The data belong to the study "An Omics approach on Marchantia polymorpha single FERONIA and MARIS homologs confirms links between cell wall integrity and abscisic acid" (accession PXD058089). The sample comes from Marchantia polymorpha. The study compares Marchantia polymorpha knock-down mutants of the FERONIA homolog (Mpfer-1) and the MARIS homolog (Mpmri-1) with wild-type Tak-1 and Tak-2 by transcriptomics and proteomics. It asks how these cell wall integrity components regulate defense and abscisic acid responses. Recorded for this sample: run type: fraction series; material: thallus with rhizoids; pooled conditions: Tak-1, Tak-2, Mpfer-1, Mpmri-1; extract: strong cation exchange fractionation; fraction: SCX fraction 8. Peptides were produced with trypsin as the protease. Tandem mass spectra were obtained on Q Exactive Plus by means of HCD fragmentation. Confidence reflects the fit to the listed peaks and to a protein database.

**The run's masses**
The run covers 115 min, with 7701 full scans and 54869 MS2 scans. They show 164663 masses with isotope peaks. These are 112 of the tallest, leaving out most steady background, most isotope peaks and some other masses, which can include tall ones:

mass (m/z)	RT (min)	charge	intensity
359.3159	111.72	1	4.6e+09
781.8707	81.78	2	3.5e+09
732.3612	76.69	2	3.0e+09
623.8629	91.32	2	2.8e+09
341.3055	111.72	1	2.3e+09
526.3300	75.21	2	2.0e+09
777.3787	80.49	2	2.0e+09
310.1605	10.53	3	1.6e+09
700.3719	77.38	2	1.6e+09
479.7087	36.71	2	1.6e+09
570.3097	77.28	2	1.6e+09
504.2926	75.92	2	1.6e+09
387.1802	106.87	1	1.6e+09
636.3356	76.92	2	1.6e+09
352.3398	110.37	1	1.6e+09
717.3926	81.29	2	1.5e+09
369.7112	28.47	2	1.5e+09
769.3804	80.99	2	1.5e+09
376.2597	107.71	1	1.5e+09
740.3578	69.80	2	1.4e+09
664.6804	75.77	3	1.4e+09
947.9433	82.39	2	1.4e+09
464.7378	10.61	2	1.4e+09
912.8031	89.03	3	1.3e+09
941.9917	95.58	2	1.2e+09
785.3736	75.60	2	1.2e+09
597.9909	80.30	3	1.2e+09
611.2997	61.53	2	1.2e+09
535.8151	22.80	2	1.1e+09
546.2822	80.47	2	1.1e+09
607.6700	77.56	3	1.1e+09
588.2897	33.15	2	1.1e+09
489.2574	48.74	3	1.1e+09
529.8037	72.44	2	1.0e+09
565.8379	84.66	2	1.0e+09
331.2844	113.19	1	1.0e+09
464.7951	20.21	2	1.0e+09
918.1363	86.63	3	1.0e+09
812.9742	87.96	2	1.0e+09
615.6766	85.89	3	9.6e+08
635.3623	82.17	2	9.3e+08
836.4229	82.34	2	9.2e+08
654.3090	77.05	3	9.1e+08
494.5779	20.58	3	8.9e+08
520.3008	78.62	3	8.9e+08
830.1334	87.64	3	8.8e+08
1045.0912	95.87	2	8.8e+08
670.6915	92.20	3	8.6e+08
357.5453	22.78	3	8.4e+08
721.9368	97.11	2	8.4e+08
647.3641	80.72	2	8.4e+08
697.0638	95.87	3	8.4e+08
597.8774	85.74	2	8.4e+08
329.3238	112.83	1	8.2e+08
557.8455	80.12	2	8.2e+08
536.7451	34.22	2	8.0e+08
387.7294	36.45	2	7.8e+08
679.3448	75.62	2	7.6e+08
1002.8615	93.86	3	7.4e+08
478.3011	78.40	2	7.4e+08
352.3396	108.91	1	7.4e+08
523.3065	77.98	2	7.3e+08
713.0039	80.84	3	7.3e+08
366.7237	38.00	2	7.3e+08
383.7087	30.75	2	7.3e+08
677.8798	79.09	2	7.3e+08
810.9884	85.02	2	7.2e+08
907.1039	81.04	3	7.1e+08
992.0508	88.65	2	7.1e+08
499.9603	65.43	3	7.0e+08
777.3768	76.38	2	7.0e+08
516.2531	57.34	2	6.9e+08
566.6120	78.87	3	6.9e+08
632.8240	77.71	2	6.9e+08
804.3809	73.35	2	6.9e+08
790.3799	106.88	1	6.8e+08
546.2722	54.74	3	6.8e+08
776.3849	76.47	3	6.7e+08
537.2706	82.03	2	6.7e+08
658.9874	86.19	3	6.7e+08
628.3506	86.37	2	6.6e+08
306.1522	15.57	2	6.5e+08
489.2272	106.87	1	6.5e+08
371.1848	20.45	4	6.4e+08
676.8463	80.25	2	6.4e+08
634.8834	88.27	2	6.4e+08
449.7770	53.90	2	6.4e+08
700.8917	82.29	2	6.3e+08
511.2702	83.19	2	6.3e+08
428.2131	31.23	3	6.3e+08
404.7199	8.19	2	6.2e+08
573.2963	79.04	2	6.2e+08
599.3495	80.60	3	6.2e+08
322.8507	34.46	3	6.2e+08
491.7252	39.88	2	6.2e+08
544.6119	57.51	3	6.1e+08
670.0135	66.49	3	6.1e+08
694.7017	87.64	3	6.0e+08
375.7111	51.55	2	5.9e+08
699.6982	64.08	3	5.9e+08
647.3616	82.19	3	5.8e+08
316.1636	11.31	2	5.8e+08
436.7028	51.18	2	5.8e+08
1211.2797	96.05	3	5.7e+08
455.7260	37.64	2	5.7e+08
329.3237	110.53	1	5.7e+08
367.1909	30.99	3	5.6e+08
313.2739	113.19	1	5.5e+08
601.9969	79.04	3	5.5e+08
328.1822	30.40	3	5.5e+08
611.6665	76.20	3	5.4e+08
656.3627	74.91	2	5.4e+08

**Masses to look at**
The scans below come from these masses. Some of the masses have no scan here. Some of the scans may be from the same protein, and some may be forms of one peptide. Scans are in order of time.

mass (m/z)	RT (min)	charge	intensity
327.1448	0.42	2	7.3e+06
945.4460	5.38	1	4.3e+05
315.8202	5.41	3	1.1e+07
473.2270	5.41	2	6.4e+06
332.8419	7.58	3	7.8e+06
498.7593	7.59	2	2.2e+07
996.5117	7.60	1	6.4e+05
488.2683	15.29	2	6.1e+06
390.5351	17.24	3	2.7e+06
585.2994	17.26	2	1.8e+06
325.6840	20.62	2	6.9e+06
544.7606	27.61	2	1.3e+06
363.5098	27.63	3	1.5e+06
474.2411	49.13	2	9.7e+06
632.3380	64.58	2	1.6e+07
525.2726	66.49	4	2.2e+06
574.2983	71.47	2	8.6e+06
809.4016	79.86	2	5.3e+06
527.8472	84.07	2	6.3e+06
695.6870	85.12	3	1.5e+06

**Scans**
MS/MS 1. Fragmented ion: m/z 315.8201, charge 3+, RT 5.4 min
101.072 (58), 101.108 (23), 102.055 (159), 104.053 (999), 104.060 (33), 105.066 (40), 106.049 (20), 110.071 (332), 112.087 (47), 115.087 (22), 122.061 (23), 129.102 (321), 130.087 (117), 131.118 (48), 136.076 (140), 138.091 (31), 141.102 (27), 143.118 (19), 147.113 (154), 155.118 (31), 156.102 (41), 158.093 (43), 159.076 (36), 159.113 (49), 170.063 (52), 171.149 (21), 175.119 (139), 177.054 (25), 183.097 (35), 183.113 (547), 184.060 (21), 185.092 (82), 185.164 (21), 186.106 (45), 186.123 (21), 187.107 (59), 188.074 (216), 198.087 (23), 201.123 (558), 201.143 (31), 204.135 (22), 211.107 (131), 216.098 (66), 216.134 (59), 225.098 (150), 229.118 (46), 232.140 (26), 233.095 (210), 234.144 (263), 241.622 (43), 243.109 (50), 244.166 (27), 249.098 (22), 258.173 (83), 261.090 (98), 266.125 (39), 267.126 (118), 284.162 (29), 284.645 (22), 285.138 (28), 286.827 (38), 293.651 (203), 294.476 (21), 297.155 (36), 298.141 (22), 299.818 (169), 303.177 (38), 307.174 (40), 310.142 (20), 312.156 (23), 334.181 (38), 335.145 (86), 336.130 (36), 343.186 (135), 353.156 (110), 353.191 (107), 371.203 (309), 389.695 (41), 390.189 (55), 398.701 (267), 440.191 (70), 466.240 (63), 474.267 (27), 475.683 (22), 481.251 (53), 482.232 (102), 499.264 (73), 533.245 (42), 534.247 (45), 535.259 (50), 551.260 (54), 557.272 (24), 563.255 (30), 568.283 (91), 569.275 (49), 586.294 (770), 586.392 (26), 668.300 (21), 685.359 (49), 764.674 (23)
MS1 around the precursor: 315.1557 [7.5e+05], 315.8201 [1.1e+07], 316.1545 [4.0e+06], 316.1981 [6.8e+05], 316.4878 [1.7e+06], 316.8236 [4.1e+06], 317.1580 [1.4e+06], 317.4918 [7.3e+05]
Best candidate: MEVSQHSK
Assignment confidence: 0.99
Peak labels:
Imm-Q 101.072
Imm-K 101.108
Imm-E 102.055
Imm-M 104.053
Imm-H 110.071
y1-18 129.102
y1-17 130.087
y1 147.113
int(VS-28) 159.113
y3^2 186.106
int(VS) 187.107
int(SQ-18) 198.087
int(EV-28) 201.123
int(EV-18) 211.107
int(SQ) 216.098
y2-18 216.134
int(HS) 225.098
int(EV) 229.118
a2 233.095
y2 234.144
y4-17^2 241.622
b2 261.090
int(QH) 266.125
y5-18^2 284.645
y5-17^2 285.138
y5^2 293.651
parent-17^3 310.142
y6-18^2 334.181
int(SQH-18) 335.145
y6^2 343.186
int(SQH) 353.156
y3-18 353.191
y3 371.203
y7-18^2 398.701
int(SQHS) 440.191
y4-18 481.251
y4-17 482.232
y4 499.264
y5-18 568.283
y5 586.294
y6 685.359

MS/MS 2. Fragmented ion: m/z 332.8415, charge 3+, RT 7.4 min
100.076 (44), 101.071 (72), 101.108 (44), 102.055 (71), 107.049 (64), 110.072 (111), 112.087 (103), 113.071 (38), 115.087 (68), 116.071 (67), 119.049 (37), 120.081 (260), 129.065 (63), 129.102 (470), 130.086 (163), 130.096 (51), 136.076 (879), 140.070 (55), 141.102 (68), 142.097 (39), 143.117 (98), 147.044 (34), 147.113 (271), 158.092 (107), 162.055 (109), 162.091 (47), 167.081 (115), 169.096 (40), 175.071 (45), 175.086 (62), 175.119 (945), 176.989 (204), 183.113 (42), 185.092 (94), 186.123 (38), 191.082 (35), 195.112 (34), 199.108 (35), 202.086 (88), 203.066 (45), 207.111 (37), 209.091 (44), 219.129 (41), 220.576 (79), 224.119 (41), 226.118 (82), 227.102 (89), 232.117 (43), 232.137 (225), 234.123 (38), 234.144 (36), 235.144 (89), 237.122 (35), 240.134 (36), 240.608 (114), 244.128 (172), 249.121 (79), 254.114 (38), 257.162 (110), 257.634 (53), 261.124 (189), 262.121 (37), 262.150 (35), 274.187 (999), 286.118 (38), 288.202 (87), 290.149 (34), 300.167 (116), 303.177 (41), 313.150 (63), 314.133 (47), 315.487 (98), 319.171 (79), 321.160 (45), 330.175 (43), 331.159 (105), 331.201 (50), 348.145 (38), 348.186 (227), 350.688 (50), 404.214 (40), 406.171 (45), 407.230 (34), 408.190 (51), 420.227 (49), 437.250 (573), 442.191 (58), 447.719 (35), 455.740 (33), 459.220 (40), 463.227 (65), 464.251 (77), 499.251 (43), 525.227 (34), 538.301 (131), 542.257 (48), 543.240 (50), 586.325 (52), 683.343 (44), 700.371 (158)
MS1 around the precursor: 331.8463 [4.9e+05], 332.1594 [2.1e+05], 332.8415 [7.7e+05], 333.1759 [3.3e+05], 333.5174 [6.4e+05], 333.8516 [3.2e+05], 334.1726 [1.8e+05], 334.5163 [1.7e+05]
Best candidate: KDSQTYVR
Assignment confidence: 0.99
Peak labels:
Imm-Q 101.071
a1 101.108
Imm-R-17 112.087
Imm-Y 136.076
y1-17 158.092
int(DS-28) 175.071
y1 175.119
int(DS) 203.066
y3^2 219.129
b2-18 226.118
b2-17 227.102
b2 244.128
y2-17 257.162
y2 274.187
b3-18 313.150
b3-17 314.133
b3 331.159
y3-17 420.227
y3 437.250
b4-17 442.191
b4 459.220
y4 538.301
b5-18 542.257
b5-17 543.240

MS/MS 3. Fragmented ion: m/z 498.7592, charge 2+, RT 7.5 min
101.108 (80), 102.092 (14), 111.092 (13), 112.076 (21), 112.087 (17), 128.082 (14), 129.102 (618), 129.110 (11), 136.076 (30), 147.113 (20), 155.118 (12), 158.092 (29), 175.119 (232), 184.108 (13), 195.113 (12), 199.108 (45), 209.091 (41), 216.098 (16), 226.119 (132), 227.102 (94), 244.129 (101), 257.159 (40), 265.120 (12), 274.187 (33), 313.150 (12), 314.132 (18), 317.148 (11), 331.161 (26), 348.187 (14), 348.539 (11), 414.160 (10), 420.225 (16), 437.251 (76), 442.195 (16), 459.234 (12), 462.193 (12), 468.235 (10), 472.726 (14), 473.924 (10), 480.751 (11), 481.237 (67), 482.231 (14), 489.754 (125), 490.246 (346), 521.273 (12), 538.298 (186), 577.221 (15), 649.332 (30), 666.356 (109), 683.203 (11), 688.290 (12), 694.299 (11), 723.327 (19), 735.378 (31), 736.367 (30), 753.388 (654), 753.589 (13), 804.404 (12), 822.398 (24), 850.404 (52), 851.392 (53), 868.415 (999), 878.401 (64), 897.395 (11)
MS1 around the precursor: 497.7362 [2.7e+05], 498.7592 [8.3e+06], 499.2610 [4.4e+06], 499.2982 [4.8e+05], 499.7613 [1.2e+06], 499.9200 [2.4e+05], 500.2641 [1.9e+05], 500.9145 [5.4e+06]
Same neutral mass as scan 2, in a different charge state and at about the same time. Recurring here: that scan's b2, b3, y1, y2, y3 and y4.
Best candidate: KDSQTYVR
Assignment confidence: 0.99
Peak labels:
a1 101.108
Imm-R-17 112.087
Imm-Y 136.076
y1-17 158.092
y1 175.119
int(SQ) 216.098
b2-18 226.119
b2-17 227.102
b2 244.129
y2-17 257.159
int(TY) 265.120
y2 274.187
b3-18 313.150
b3-17 314.132
b3 331.161
y3-17 420.225
y3 437.251
b4-17 442.195
parent-18^2 489.754
parent-17^2 490.246
y4-17 521.273
y4 538.298
y5-17 649.332
y5 666.356
b6 723.327
y6-18 735.378
y6-17 736.367
y6 753.388
b7 822.398
y7-18 850.404
y7-17 851.392
y7 868.415

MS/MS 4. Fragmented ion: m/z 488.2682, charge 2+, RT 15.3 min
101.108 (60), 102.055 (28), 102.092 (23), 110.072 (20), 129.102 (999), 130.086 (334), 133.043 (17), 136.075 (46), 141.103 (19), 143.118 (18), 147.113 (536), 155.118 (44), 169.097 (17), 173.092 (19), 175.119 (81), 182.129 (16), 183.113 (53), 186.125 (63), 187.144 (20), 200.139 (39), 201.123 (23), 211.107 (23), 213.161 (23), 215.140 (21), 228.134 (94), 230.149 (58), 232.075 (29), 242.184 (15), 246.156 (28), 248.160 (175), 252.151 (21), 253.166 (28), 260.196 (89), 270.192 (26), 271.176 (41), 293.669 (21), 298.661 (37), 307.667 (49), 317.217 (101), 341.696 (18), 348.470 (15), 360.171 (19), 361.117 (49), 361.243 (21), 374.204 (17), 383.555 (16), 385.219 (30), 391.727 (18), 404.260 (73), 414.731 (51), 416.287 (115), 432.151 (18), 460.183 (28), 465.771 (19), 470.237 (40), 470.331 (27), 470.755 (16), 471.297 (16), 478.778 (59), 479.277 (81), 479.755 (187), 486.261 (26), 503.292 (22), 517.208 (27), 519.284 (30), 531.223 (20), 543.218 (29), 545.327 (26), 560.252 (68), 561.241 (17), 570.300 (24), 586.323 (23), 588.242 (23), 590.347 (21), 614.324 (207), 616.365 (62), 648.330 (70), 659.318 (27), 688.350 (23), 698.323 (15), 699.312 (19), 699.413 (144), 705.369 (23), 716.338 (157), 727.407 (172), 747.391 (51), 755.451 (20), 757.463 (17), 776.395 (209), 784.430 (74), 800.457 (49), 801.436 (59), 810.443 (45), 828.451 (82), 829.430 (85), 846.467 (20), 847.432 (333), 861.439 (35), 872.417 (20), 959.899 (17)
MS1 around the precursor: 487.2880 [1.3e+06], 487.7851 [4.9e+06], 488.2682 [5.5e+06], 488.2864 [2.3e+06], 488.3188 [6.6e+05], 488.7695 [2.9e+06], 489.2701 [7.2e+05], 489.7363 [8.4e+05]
Best candidate: KAC[+57.0215]AEVGIK
Assignment confidence: 0.99
Peak labels:
a1 101.108
Imm-E 102.055
y1-18 129.102
y1-17 130.086
Imm-C(cam) 133.043
y1 147.113
b2-18 182.129
b2-17 183.113
b2 200.139
y2-18 242.184
y2 260.196
y3 317.217
b3 360.171
int(C[+57.0215]AE) 361.117
y4 416.287
int(AC[+57.0215]AE) 432.151
int(C[+57.0215]AEV) 460.183
parent-17^2 479.755
b5-17 543.218
y5 545.327
b5 560.252
y6 616.365
b6 659.318
b7-18 698.323
b7-17 699.312
b7 716.338
y7 776.395
b8 829.430
y8 847.432

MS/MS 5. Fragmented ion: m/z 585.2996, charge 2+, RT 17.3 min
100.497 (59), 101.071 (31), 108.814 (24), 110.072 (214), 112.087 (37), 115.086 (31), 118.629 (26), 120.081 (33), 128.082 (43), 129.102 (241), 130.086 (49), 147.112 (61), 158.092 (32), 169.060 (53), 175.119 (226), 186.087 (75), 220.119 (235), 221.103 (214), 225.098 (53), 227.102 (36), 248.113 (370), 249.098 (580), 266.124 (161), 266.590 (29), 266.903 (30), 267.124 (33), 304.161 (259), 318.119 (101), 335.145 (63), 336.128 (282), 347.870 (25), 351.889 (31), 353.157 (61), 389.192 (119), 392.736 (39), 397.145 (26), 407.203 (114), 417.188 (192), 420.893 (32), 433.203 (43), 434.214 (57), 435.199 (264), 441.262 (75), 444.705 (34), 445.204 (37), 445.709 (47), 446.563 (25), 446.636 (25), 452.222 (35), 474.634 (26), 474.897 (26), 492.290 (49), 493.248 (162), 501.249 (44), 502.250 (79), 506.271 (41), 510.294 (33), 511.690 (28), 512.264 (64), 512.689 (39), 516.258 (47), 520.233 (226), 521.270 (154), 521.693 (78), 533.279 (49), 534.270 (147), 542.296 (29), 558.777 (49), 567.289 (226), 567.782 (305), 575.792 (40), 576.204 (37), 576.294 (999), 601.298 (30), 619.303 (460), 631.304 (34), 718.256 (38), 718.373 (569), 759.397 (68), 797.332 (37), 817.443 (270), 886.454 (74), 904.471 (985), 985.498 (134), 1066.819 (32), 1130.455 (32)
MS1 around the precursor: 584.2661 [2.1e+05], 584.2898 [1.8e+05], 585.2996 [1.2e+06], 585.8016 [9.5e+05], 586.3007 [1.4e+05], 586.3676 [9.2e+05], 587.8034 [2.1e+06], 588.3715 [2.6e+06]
Best candidate: QHSVVVSEER
Assignment confidence: 0.99
Peak labels:
a1 101.071
Imm-H 110.072
Imm-R-17 112.087
y1-17 158.092
y1 175.119
int(HS) 225.098
b2-18 248.113
b2-17 249.098
b2 266.124
y2 304.161
b3-18 335.145
b3-17 336.128
b3 353.157
y3 433.203
b4-18 434.214
b4-17 435.199
b4 452.222
y9-18^2 512.264
y4 520.233
y9^2 521.270
b5-18 533.279
b5-17 534.270
parent-18^2 576.294
y5-18 601.298
y5 619.303
y6 718.373
y7 817.443
y8-18 886.454
y8 904.471

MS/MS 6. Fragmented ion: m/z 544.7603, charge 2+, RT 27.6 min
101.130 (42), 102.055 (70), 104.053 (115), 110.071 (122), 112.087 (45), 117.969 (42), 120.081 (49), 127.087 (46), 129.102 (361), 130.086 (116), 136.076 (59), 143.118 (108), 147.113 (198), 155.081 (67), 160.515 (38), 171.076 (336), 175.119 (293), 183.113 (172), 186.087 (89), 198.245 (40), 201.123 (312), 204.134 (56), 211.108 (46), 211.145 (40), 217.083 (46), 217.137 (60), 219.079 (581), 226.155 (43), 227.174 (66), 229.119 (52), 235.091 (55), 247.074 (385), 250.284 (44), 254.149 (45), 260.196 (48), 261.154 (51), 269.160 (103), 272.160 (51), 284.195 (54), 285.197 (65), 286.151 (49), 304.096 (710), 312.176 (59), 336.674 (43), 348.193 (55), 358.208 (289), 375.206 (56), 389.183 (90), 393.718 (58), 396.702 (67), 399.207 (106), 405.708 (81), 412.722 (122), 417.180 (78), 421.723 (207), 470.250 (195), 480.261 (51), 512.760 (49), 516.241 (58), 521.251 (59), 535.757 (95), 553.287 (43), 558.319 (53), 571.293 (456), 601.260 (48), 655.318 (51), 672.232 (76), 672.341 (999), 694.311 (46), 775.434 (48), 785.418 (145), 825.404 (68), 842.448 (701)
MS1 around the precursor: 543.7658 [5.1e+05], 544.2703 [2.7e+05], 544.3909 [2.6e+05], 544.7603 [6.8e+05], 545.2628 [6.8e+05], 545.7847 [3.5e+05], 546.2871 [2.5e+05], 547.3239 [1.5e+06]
Best candidate: DMGLTTASHR
Assignment confidence: 0.99
Peak labels:
Imm-M 104.053
Imm-H 110.071
Imm-R-17 112.087
y1 175.119
a2 219.079
b2 247.074
int(GLT-18) 254.149
int(GLT) 272.160
y5^2 286.151
b3 304.096
y2 312.176
y6^2 336.674
a4 389.183
y3 399.207
y8-18^2 412.722
b4 417.180
y8^2 421.723
y4 470.250
parent-18^2 535.757
y5-18 553.287
y5 571.293
b6-18 601.260
y6-17 655.318
y6 672.341
y7 785.418
y8 842.448

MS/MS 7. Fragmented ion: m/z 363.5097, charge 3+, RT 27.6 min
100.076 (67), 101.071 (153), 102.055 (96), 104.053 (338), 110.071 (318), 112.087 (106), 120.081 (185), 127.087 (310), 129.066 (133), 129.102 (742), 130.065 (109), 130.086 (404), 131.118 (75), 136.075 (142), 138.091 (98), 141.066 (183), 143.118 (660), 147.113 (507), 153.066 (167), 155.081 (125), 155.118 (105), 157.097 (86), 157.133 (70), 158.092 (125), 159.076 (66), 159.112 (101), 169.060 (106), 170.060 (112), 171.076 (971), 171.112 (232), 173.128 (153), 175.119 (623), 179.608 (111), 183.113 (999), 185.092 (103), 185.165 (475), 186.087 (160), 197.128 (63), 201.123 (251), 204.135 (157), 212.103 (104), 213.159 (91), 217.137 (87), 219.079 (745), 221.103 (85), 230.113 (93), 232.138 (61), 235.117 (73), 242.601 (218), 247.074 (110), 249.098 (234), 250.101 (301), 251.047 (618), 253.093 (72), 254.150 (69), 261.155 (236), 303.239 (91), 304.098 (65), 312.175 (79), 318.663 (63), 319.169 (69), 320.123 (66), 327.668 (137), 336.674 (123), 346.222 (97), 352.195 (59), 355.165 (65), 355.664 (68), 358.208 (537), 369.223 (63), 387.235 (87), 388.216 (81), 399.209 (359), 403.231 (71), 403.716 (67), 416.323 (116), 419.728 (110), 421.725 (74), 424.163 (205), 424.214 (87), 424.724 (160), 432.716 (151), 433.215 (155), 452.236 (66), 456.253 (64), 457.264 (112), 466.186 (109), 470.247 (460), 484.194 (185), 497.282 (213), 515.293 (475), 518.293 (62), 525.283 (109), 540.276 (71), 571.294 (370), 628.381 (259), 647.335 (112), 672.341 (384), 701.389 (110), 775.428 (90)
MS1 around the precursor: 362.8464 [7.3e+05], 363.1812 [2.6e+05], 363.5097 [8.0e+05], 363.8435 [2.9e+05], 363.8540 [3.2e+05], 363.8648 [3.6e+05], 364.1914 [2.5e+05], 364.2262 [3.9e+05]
Same neutral mass as scan 6, at another charge and at about the same time. The peaks in common include that scan's y1, y2, y3, y4, y5, y6, y6^2 and y8^2.
Best candidate: DMGLTTASHR
Assignment confidence: 0.99
Peak labels:
Imm-M 104.053
Imm-H 110.071
Imm-R-17 112.087
y1-17 158.092
y1 175.119
a2 219.079
b2 247.074
b3 304.098
y2 312.175
y6-18^2 327.668
y6^2 336.674
y3 399.209
y8^2 421.725
y4-18 452.236
y4 470.247
y5 571.294
y6 672.341

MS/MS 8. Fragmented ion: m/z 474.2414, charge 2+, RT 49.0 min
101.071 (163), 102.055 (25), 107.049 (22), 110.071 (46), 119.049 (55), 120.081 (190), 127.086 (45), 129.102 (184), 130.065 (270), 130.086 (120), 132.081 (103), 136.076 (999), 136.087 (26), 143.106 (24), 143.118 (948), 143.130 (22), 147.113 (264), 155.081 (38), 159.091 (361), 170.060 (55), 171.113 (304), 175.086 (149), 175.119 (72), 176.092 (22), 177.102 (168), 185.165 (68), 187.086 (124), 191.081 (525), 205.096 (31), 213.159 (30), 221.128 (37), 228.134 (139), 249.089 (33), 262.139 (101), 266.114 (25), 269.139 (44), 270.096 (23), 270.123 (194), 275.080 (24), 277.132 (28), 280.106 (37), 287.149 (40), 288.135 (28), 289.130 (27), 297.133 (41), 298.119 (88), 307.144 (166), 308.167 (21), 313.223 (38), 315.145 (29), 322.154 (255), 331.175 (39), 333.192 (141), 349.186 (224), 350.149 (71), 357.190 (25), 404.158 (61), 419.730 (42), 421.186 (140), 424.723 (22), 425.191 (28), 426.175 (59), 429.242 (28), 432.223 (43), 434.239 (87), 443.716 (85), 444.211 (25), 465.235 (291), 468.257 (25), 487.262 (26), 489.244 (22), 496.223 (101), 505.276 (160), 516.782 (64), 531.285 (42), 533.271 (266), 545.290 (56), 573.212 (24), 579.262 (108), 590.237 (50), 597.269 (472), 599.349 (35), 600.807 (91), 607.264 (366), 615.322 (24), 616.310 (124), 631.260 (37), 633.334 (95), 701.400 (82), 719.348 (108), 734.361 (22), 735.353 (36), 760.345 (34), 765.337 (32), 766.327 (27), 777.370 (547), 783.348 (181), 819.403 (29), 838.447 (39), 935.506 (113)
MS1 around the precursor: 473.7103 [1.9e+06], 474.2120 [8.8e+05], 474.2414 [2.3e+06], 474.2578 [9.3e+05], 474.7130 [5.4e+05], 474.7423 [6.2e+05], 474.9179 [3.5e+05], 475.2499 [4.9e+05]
Best candidate: AVGIWNC[+57.0215]K
Assignment confidence: 0.95
Peak labels:
y1-18 129.102
y1-17 130.086
a2 143.118
y1 147.113
Imm-W 159.091
b2 171.113
b3 228.134
y2-18 289.130
y2 307.144
int(GIW) 357.190
y3-17 404.158
y3 421.186
parent-18^2 465.235
y4-17 590.237
y4 607.264
y6-17 760.345
y6 777.370

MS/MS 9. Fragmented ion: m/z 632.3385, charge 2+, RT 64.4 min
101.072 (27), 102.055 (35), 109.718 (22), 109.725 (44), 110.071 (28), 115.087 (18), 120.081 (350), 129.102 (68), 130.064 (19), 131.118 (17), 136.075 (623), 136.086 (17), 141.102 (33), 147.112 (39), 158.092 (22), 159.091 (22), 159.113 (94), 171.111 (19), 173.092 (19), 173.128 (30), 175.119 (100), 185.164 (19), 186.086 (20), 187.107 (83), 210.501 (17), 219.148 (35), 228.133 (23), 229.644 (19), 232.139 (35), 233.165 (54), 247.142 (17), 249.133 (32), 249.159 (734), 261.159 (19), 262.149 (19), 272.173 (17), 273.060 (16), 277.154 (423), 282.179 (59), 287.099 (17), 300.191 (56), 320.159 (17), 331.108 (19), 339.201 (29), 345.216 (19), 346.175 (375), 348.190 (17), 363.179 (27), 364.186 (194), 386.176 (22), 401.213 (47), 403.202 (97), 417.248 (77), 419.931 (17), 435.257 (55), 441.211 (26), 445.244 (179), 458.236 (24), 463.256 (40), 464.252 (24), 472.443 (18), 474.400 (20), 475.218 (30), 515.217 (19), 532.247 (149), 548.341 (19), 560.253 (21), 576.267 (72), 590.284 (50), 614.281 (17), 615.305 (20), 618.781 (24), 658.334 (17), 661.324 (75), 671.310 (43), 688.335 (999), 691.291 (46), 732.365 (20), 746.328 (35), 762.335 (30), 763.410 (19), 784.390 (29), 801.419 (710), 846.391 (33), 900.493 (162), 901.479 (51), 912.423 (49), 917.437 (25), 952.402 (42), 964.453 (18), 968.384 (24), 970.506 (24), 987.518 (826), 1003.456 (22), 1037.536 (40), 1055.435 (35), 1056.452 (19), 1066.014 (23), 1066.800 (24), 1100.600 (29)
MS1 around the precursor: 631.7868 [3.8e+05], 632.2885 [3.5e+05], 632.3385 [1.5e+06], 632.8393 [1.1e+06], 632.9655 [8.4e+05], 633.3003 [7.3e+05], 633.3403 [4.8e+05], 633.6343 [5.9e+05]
Best candidate: YLSVIGVENNR
Assignment confidence: 0.99
Peak labels:
Imm-E 102.055
Imm-Y 136.075
y1-17 158.092
int(SV-28) 159.113
int(IG) 171.111
y1 175.119
int(SV) 187.107
a2 249.159
b2 277.154
int(LSV-18) 282.179
int(LSV) 300.191
b3-18 346.175
b3 364.186
y3-17 386.176
y7^2 401.213
y3 403.202
a4 435.257
b4-18 445.244
b4 463.256
y4-17 515.217
y4 532.247
y5-17 614.281
y6-17 671.310
y6 688.335
y7-17 784.390
y7 801.419
y8 900.493
y9 987.518
y10 1100.600
Likely interfering peptide: GNKDEAFFAANAAAQESR (3+, m/z 632.96): y2 262.149, y5 590.284, y6 661.324, y7 732.365, b7 762.335, y9 917.437

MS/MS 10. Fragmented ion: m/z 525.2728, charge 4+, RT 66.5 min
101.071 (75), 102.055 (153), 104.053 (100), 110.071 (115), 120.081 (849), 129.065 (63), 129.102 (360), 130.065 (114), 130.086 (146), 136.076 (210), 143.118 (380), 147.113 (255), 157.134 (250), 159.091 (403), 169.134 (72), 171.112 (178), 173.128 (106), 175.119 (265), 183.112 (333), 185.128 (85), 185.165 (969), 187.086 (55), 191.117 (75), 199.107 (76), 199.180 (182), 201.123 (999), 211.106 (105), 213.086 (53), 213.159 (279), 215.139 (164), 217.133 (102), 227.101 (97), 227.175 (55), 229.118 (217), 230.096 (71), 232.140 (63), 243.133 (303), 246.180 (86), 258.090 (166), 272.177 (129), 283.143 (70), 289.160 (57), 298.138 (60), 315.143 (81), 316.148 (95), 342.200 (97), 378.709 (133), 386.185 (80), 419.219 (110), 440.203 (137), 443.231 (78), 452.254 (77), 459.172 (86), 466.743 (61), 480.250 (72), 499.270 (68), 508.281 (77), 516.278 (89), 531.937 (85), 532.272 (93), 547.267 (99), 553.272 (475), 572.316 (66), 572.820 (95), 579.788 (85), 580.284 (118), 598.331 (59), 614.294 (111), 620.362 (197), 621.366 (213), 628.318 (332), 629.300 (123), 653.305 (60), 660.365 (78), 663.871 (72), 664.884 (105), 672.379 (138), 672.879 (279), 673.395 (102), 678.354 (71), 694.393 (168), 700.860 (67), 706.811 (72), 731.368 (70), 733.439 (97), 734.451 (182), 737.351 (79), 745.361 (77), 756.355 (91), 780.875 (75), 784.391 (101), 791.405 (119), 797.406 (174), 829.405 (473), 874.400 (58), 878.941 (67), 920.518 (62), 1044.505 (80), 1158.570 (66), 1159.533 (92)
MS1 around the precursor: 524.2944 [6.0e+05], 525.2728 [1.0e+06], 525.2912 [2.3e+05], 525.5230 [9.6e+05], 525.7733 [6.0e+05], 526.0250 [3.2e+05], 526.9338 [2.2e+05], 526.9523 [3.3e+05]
Best candidate: VIEVPC[+57.0215]KLDGLEM[+15.9949]TNHVK
Assignment confidence: 0.99
Peak labels:
Imm-E 102.055
Imm-M 104.053
Imm-H 110.071
y1-18 129.102
y1-17 130.086
y1 147.113
a2 185.165
b2 213.159
y2 246.180
b3 342.200
int(PC[+57.0215]K) 386.185
y4-17 480.250
int(PC[+57.0215]KL) 499.270
y14^3 553.272
y10^2 580.284
y5 598.331
int(PC[+57.0215]KLD) 614.294
y16^3 629.300
y12^2 700.860
y6 745.361
y13^2 780.875
y14-64^2 797.406
y14^2 829.405
y7 874.400
y15^2 878.941
y9 1044.505
y10 1159.533

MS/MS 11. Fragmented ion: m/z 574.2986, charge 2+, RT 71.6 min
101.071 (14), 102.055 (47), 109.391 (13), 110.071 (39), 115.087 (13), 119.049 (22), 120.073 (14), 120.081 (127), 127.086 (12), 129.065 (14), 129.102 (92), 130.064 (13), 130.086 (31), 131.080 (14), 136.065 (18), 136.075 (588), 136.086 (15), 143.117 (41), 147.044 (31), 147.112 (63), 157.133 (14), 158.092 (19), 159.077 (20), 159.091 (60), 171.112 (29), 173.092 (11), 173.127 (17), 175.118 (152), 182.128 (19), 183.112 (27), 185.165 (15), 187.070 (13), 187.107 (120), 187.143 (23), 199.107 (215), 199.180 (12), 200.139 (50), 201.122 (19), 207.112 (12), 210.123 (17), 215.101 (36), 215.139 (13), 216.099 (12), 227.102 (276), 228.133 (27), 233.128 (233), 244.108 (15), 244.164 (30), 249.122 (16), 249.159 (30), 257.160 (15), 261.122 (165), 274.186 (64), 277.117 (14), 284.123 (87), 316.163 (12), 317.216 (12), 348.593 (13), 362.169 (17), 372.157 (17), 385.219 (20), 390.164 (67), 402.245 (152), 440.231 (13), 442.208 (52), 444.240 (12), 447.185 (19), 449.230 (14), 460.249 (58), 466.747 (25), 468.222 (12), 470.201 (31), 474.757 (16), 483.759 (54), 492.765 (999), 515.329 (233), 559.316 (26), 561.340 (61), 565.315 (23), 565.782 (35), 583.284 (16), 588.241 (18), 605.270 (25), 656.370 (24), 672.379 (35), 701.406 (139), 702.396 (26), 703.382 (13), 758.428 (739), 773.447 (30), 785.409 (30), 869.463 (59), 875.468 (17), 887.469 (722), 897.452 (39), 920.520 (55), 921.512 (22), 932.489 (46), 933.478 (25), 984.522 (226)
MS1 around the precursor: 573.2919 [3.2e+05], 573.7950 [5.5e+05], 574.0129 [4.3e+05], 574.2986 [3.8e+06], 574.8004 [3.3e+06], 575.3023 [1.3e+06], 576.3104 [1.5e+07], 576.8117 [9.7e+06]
Best candidate: YPEGWIQVR
Assignment confidence: 0.99
Peak labels:
Imm-Q 101.071
Imm-E 102.055
Imm-Y 136.075
y1-17 158.092
int(EG-28) 159.077
Imm-W 159.091
y1 175.118
int(EG) 187.070
int(PE-28) 199.107
int(QV-28) 200.139
int(PE) 227.102
int(QV) 228.133
a2 233.128
int(GW) 244.108
y2-17 257.160
b2 261.122
y2 274.186
int(PEG) 284.123
a3 362.169
b3-18 372.157
y3-17 385.219
b3 390.164
y3 402.245
y7^2 444.240
b4 447.185
int(PEGW) 470.201
y8-18^2 483.759
y8^2 492.765
y4 515.329
parent-17^2 565.782
int(PEGWI) 583.284
y5 701.406
y6 758.428
y7-18 869.463
y7 887.469
y8 984.522

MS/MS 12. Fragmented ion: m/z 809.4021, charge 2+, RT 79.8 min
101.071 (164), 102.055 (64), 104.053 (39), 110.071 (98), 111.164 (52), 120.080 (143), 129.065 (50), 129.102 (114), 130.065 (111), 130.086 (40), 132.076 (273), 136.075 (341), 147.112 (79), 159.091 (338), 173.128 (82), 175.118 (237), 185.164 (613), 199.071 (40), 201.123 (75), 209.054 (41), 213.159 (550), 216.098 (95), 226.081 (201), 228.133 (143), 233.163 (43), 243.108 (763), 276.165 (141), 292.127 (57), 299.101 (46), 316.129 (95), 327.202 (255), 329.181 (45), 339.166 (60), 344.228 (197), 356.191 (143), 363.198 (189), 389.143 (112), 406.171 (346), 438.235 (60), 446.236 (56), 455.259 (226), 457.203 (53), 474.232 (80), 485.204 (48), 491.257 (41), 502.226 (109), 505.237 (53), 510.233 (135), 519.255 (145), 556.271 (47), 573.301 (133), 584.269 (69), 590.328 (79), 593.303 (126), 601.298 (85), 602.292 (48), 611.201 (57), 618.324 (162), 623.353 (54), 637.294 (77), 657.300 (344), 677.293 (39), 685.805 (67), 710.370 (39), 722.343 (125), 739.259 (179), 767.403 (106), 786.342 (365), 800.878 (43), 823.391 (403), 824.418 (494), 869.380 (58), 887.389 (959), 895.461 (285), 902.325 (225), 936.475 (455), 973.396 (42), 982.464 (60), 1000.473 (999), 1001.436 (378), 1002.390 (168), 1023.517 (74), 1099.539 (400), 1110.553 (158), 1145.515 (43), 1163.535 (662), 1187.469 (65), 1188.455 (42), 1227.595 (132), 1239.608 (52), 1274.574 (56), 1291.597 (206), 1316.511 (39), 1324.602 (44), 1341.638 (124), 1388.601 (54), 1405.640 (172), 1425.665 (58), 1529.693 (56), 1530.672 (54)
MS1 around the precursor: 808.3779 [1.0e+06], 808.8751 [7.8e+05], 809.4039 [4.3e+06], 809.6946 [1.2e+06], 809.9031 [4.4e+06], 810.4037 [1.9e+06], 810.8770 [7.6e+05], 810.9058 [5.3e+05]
Best candidate: VLNQYLTEFM[+15.9949]STR
Assignment confidence: 0.99
Peak labels:
Imm-Q 101.071
Imm-E 102.055
Imm-M 104.053
Imm-F 120.080
Imm-Y 136.075
y1 175.118
a2 185.164
b2 213.159
int(LN) 228.133
int(NQ) 243.108
y2 276.165
int(QY) 292.127
b3 327.202
int(LNQ) 356.191
y3 363.198
int(NQY) 406.171
b4-17 438.235
y4-64 446.236
b4 455.259
y4 510.233
int(LNQY) 519.255
a5 590.328
y5-64 593.303
b5-17 601.298
b5 618.324
y10-18^2 637.294
y5 657.300
y6-64 722.343
y6 786.342
parent-17^2 800.878
y7-64 823.391
y7-18 869.380
y7 887.389
y8-64 936.475
y8-18 982.464
y8 1000.473
y9-64 1099.539
y9-18 1145.515
y9 1163.535
y10-64 1227.595
y10-17 1274.574
y10 1291.597
y11-64 1341.638
y11-17 1388.601
y11 1405.640
b12-18 1425.665

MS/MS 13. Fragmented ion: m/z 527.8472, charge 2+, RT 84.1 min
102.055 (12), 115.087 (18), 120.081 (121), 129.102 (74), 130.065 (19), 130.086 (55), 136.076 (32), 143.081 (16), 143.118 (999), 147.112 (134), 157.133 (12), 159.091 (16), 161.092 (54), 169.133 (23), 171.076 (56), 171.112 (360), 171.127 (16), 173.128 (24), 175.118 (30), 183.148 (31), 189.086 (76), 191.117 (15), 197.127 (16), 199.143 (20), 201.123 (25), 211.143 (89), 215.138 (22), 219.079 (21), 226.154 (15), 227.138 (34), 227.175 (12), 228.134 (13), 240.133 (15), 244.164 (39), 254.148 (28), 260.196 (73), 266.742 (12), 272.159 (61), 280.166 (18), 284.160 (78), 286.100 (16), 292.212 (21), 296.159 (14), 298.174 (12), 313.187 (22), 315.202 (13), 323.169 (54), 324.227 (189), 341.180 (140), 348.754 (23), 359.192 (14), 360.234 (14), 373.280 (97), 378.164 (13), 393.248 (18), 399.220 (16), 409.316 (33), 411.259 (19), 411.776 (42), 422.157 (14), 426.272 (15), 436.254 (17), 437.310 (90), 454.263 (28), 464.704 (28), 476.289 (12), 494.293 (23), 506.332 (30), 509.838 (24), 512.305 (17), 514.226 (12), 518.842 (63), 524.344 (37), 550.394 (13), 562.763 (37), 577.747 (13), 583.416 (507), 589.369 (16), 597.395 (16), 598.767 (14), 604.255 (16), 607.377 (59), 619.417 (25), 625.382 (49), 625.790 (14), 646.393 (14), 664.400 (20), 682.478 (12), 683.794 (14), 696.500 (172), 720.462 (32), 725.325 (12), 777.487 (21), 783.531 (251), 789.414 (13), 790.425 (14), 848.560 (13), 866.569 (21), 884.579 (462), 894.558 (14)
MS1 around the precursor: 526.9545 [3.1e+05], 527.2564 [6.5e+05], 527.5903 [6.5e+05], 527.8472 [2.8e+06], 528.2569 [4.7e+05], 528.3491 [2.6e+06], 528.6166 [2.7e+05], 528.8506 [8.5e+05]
Best candidate: GITSLPILIK
Assignment confidence: 0.99
Peak labels:
y1-18 129.102
y1-17 130.086
a2 143.118
y1 147.112
int(TS-28) 161.092
int(TS-18) 171.076
b2 171.112
int(SL-28) 173.128
int(LP-28) 183.148
int(TS) 189.086
int(IT-18) 197.127
int(SL) 201.123
int(LP) 211.143
int(IT) 215.138
int(IL) 227.175
a3 244.164
b3-18 254.148
y2 260.196
b3 272.159
int(SLP-18) 280.166
y5^2 292.212
int(SLP) 298.174
int(LPI) 324.227
b4-18 341.180
y6^2 348.754
b4 359.192
y3 373.280
int(TSLP) 399.220
int(SLPI) 411.259
int(LPIL) 437.310
b5-18 454.263
parent-18^2 518.842
y5 583.416
b7-18 664.400
y6 696.500
b8-18 777.487
y7 783.531
y8-18 866.569
y8 884.579

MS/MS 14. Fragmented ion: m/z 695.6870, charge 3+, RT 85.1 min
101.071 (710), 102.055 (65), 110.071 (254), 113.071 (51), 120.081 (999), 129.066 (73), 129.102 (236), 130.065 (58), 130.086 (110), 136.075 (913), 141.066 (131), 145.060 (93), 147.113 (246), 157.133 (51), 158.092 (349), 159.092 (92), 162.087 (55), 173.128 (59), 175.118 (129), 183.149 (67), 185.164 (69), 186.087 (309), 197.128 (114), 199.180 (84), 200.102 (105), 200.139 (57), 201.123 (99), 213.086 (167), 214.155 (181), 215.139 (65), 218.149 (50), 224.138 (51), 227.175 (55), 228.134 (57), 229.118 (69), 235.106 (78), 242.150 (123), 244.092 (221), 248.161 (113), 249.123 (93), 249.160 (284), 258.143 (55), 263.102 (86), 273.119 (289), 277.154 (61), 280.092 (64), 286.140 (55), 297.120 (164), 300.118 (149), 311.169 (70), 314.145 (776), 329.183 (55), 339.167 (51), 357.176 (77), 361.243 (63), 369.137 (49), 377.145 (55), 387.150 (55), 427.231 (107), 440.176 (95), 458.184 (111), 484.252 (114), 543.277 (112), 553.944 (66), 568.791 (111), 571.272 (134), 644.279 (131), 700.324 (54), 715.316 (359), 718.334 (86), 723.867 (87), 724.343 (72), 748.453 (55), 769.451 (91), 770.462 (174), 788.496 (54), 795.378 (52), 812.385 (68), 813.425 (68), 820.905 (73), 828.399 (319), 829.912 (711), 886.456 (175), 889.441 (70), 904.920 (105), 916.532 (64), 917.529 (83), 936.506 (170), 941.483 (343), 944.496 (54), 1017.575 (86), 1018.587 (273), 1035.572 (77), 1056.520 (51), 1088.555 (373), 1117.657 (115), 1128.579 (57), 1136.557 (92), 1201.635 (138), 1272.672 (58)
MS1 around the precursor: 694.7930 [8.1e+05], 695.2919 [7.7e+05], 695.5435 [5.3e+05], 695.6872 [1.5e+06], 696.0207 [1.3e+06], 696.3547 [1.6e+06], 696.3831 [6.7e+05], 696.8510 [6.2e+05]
Best candidate: NAQLPDSSALFLLAC[+57.0215]HEAK
Assignment confidence: 0.99
Peak labels:
Imm-Q 101.071
Imm-E 102.055
Imm-H 110.071
Imm-F 120.081
y1-18 129.102
y1-17 130.086
y1 147.113
a2 158.092
b2 186.087
int(LL-28) 199.180
int(AQ) 200.102
y2-18 200.139
y2-17 201.123
int(PD) 213.086
int(QL-28) 214.155
y2 218.149
int(LL) 227.175
int(QL) 242.150
b3-17 297.120
int(PDS) 300.118
b3 314.145
y3-18 329.183
int(PDSS) 387.150
b4 427.231
int(PDSSA) 458.184
y4 484.252
int(PDSSAL) 571.272
y5 644.279
y6 715.316
y13^2 723.867
y15-18^2 820.905
y7 828.399
y15^2 829.912
y16^2 886.456
y8 941.483
y9 1088.555
y10 1201.635
y11 1272.672

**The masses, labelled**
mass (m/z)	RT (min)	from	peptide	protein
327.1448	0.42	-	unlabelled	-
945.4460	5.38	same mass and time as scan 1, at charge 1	MEVSQHSK	60S ribosomal protein L37a (A0A176VVA6)
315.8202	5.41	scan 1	MEVSQHSK	60S ribosomal protein L37a (A0A176VVA6)
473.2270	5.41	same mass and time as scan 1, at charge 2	MEVSQHSK	60S ribosomal protein L37a (A0A176VVA6)
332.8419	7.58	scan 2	KDSQTYVR	Uncharacterized protein (A0A176WIM3)
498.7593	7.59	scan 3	KDSQTYVR	Uncharacterized protein (A0A176WIM3)
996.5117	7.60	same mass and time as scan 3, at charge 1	KDSQTYVR	Uncharacterized protein (A0A176WIM3)
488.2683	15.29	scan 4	KAC[+57.0215]AEVGIK	Uncharacterized protein (A0A176WIM3)
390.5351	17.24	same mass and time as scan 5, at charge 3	QHSVVVSEER	Uncharacterized protein (A0A176W2I9)
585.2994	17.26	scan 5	QHSVVVSEER	Uncharacterized protein (A0A176W2I9)
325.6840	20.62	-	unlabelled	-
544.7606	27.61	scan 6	DMGLTTASHR	(S)-2-hydroxy-acid oxidase (A0A176W112)
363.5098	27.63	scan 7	DMGLTTASHR	(S)-2-hydroxy-acid oxidase (A0A176W112)
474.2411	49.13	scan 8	AVGIWNC[+57.0215]K	60S ribosomal protein L37a (A0A176VVA6)
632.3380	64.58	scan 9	YLSVIGVENNR	PsbP C-terminal domain-containing protein (A0A176W5A0)
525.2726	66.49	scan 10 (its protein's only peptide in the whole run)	VIEVPC[+57.0215]KLDGLEM[+15.9949]TNHVK	Late embryogenesis abundant protein LEA-2 subgroup domain-containing protein (A0A176WGH9) (rests on one peptide)
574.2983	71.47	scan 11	YPEGWIQVR	PsbP C-terminal domain-containing protein (A0A176W5A0)
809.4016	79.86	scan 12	VLNQYLTEFM[+15.9949]STR	PsbP C-terminal domain-containing protein (A0A176W5A0)
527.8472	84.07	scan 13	GITSLPILIK	(S)-2-hydroxy-acid oxidase (A0A176W112)
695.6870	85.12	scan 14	NAQLPDSSALFLLAC[+57.0215]HEAK	Uncharacterized protein (A0A176W2I9)

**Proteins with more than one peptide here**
- Scans 1 and 8: 2 peptides of 60S ribosomal protein L37a (AXG93_369s1000, A0A176VVA6). These scans cover residues 26-33 and 48-55 of its 179 residues.
- Scans 2, 3 and 4: 2 peptides of Uncharacterized protein (AXG93_673s1540, A0A176WIM3). These scans cover residues 49-56 and 60-68 of its 299 residues.
- Scans 5 and 14: 2 peptides of Uncharacterized protein (AXG93_59s1230, A0A176W2I9). These scans cover residues 209-218 and 1249-1267 of its 1335 residues.
- Scans 6, 7 and 13: 2 peptides of (S)-2-hydroxy-acid oxidase (AXG93_1129s1060, A0A176W112). These scans cover residues 118-127 and 414-423 of its 559 residues.
- Scans 9, 11 and 12: 3 peptides of PsbP C-terminal domain-containing protein (AXG93_1881s1140, A0A176W5A0). These scans cover residues 103-111, 157-169 and 225-235 of its 269 residues.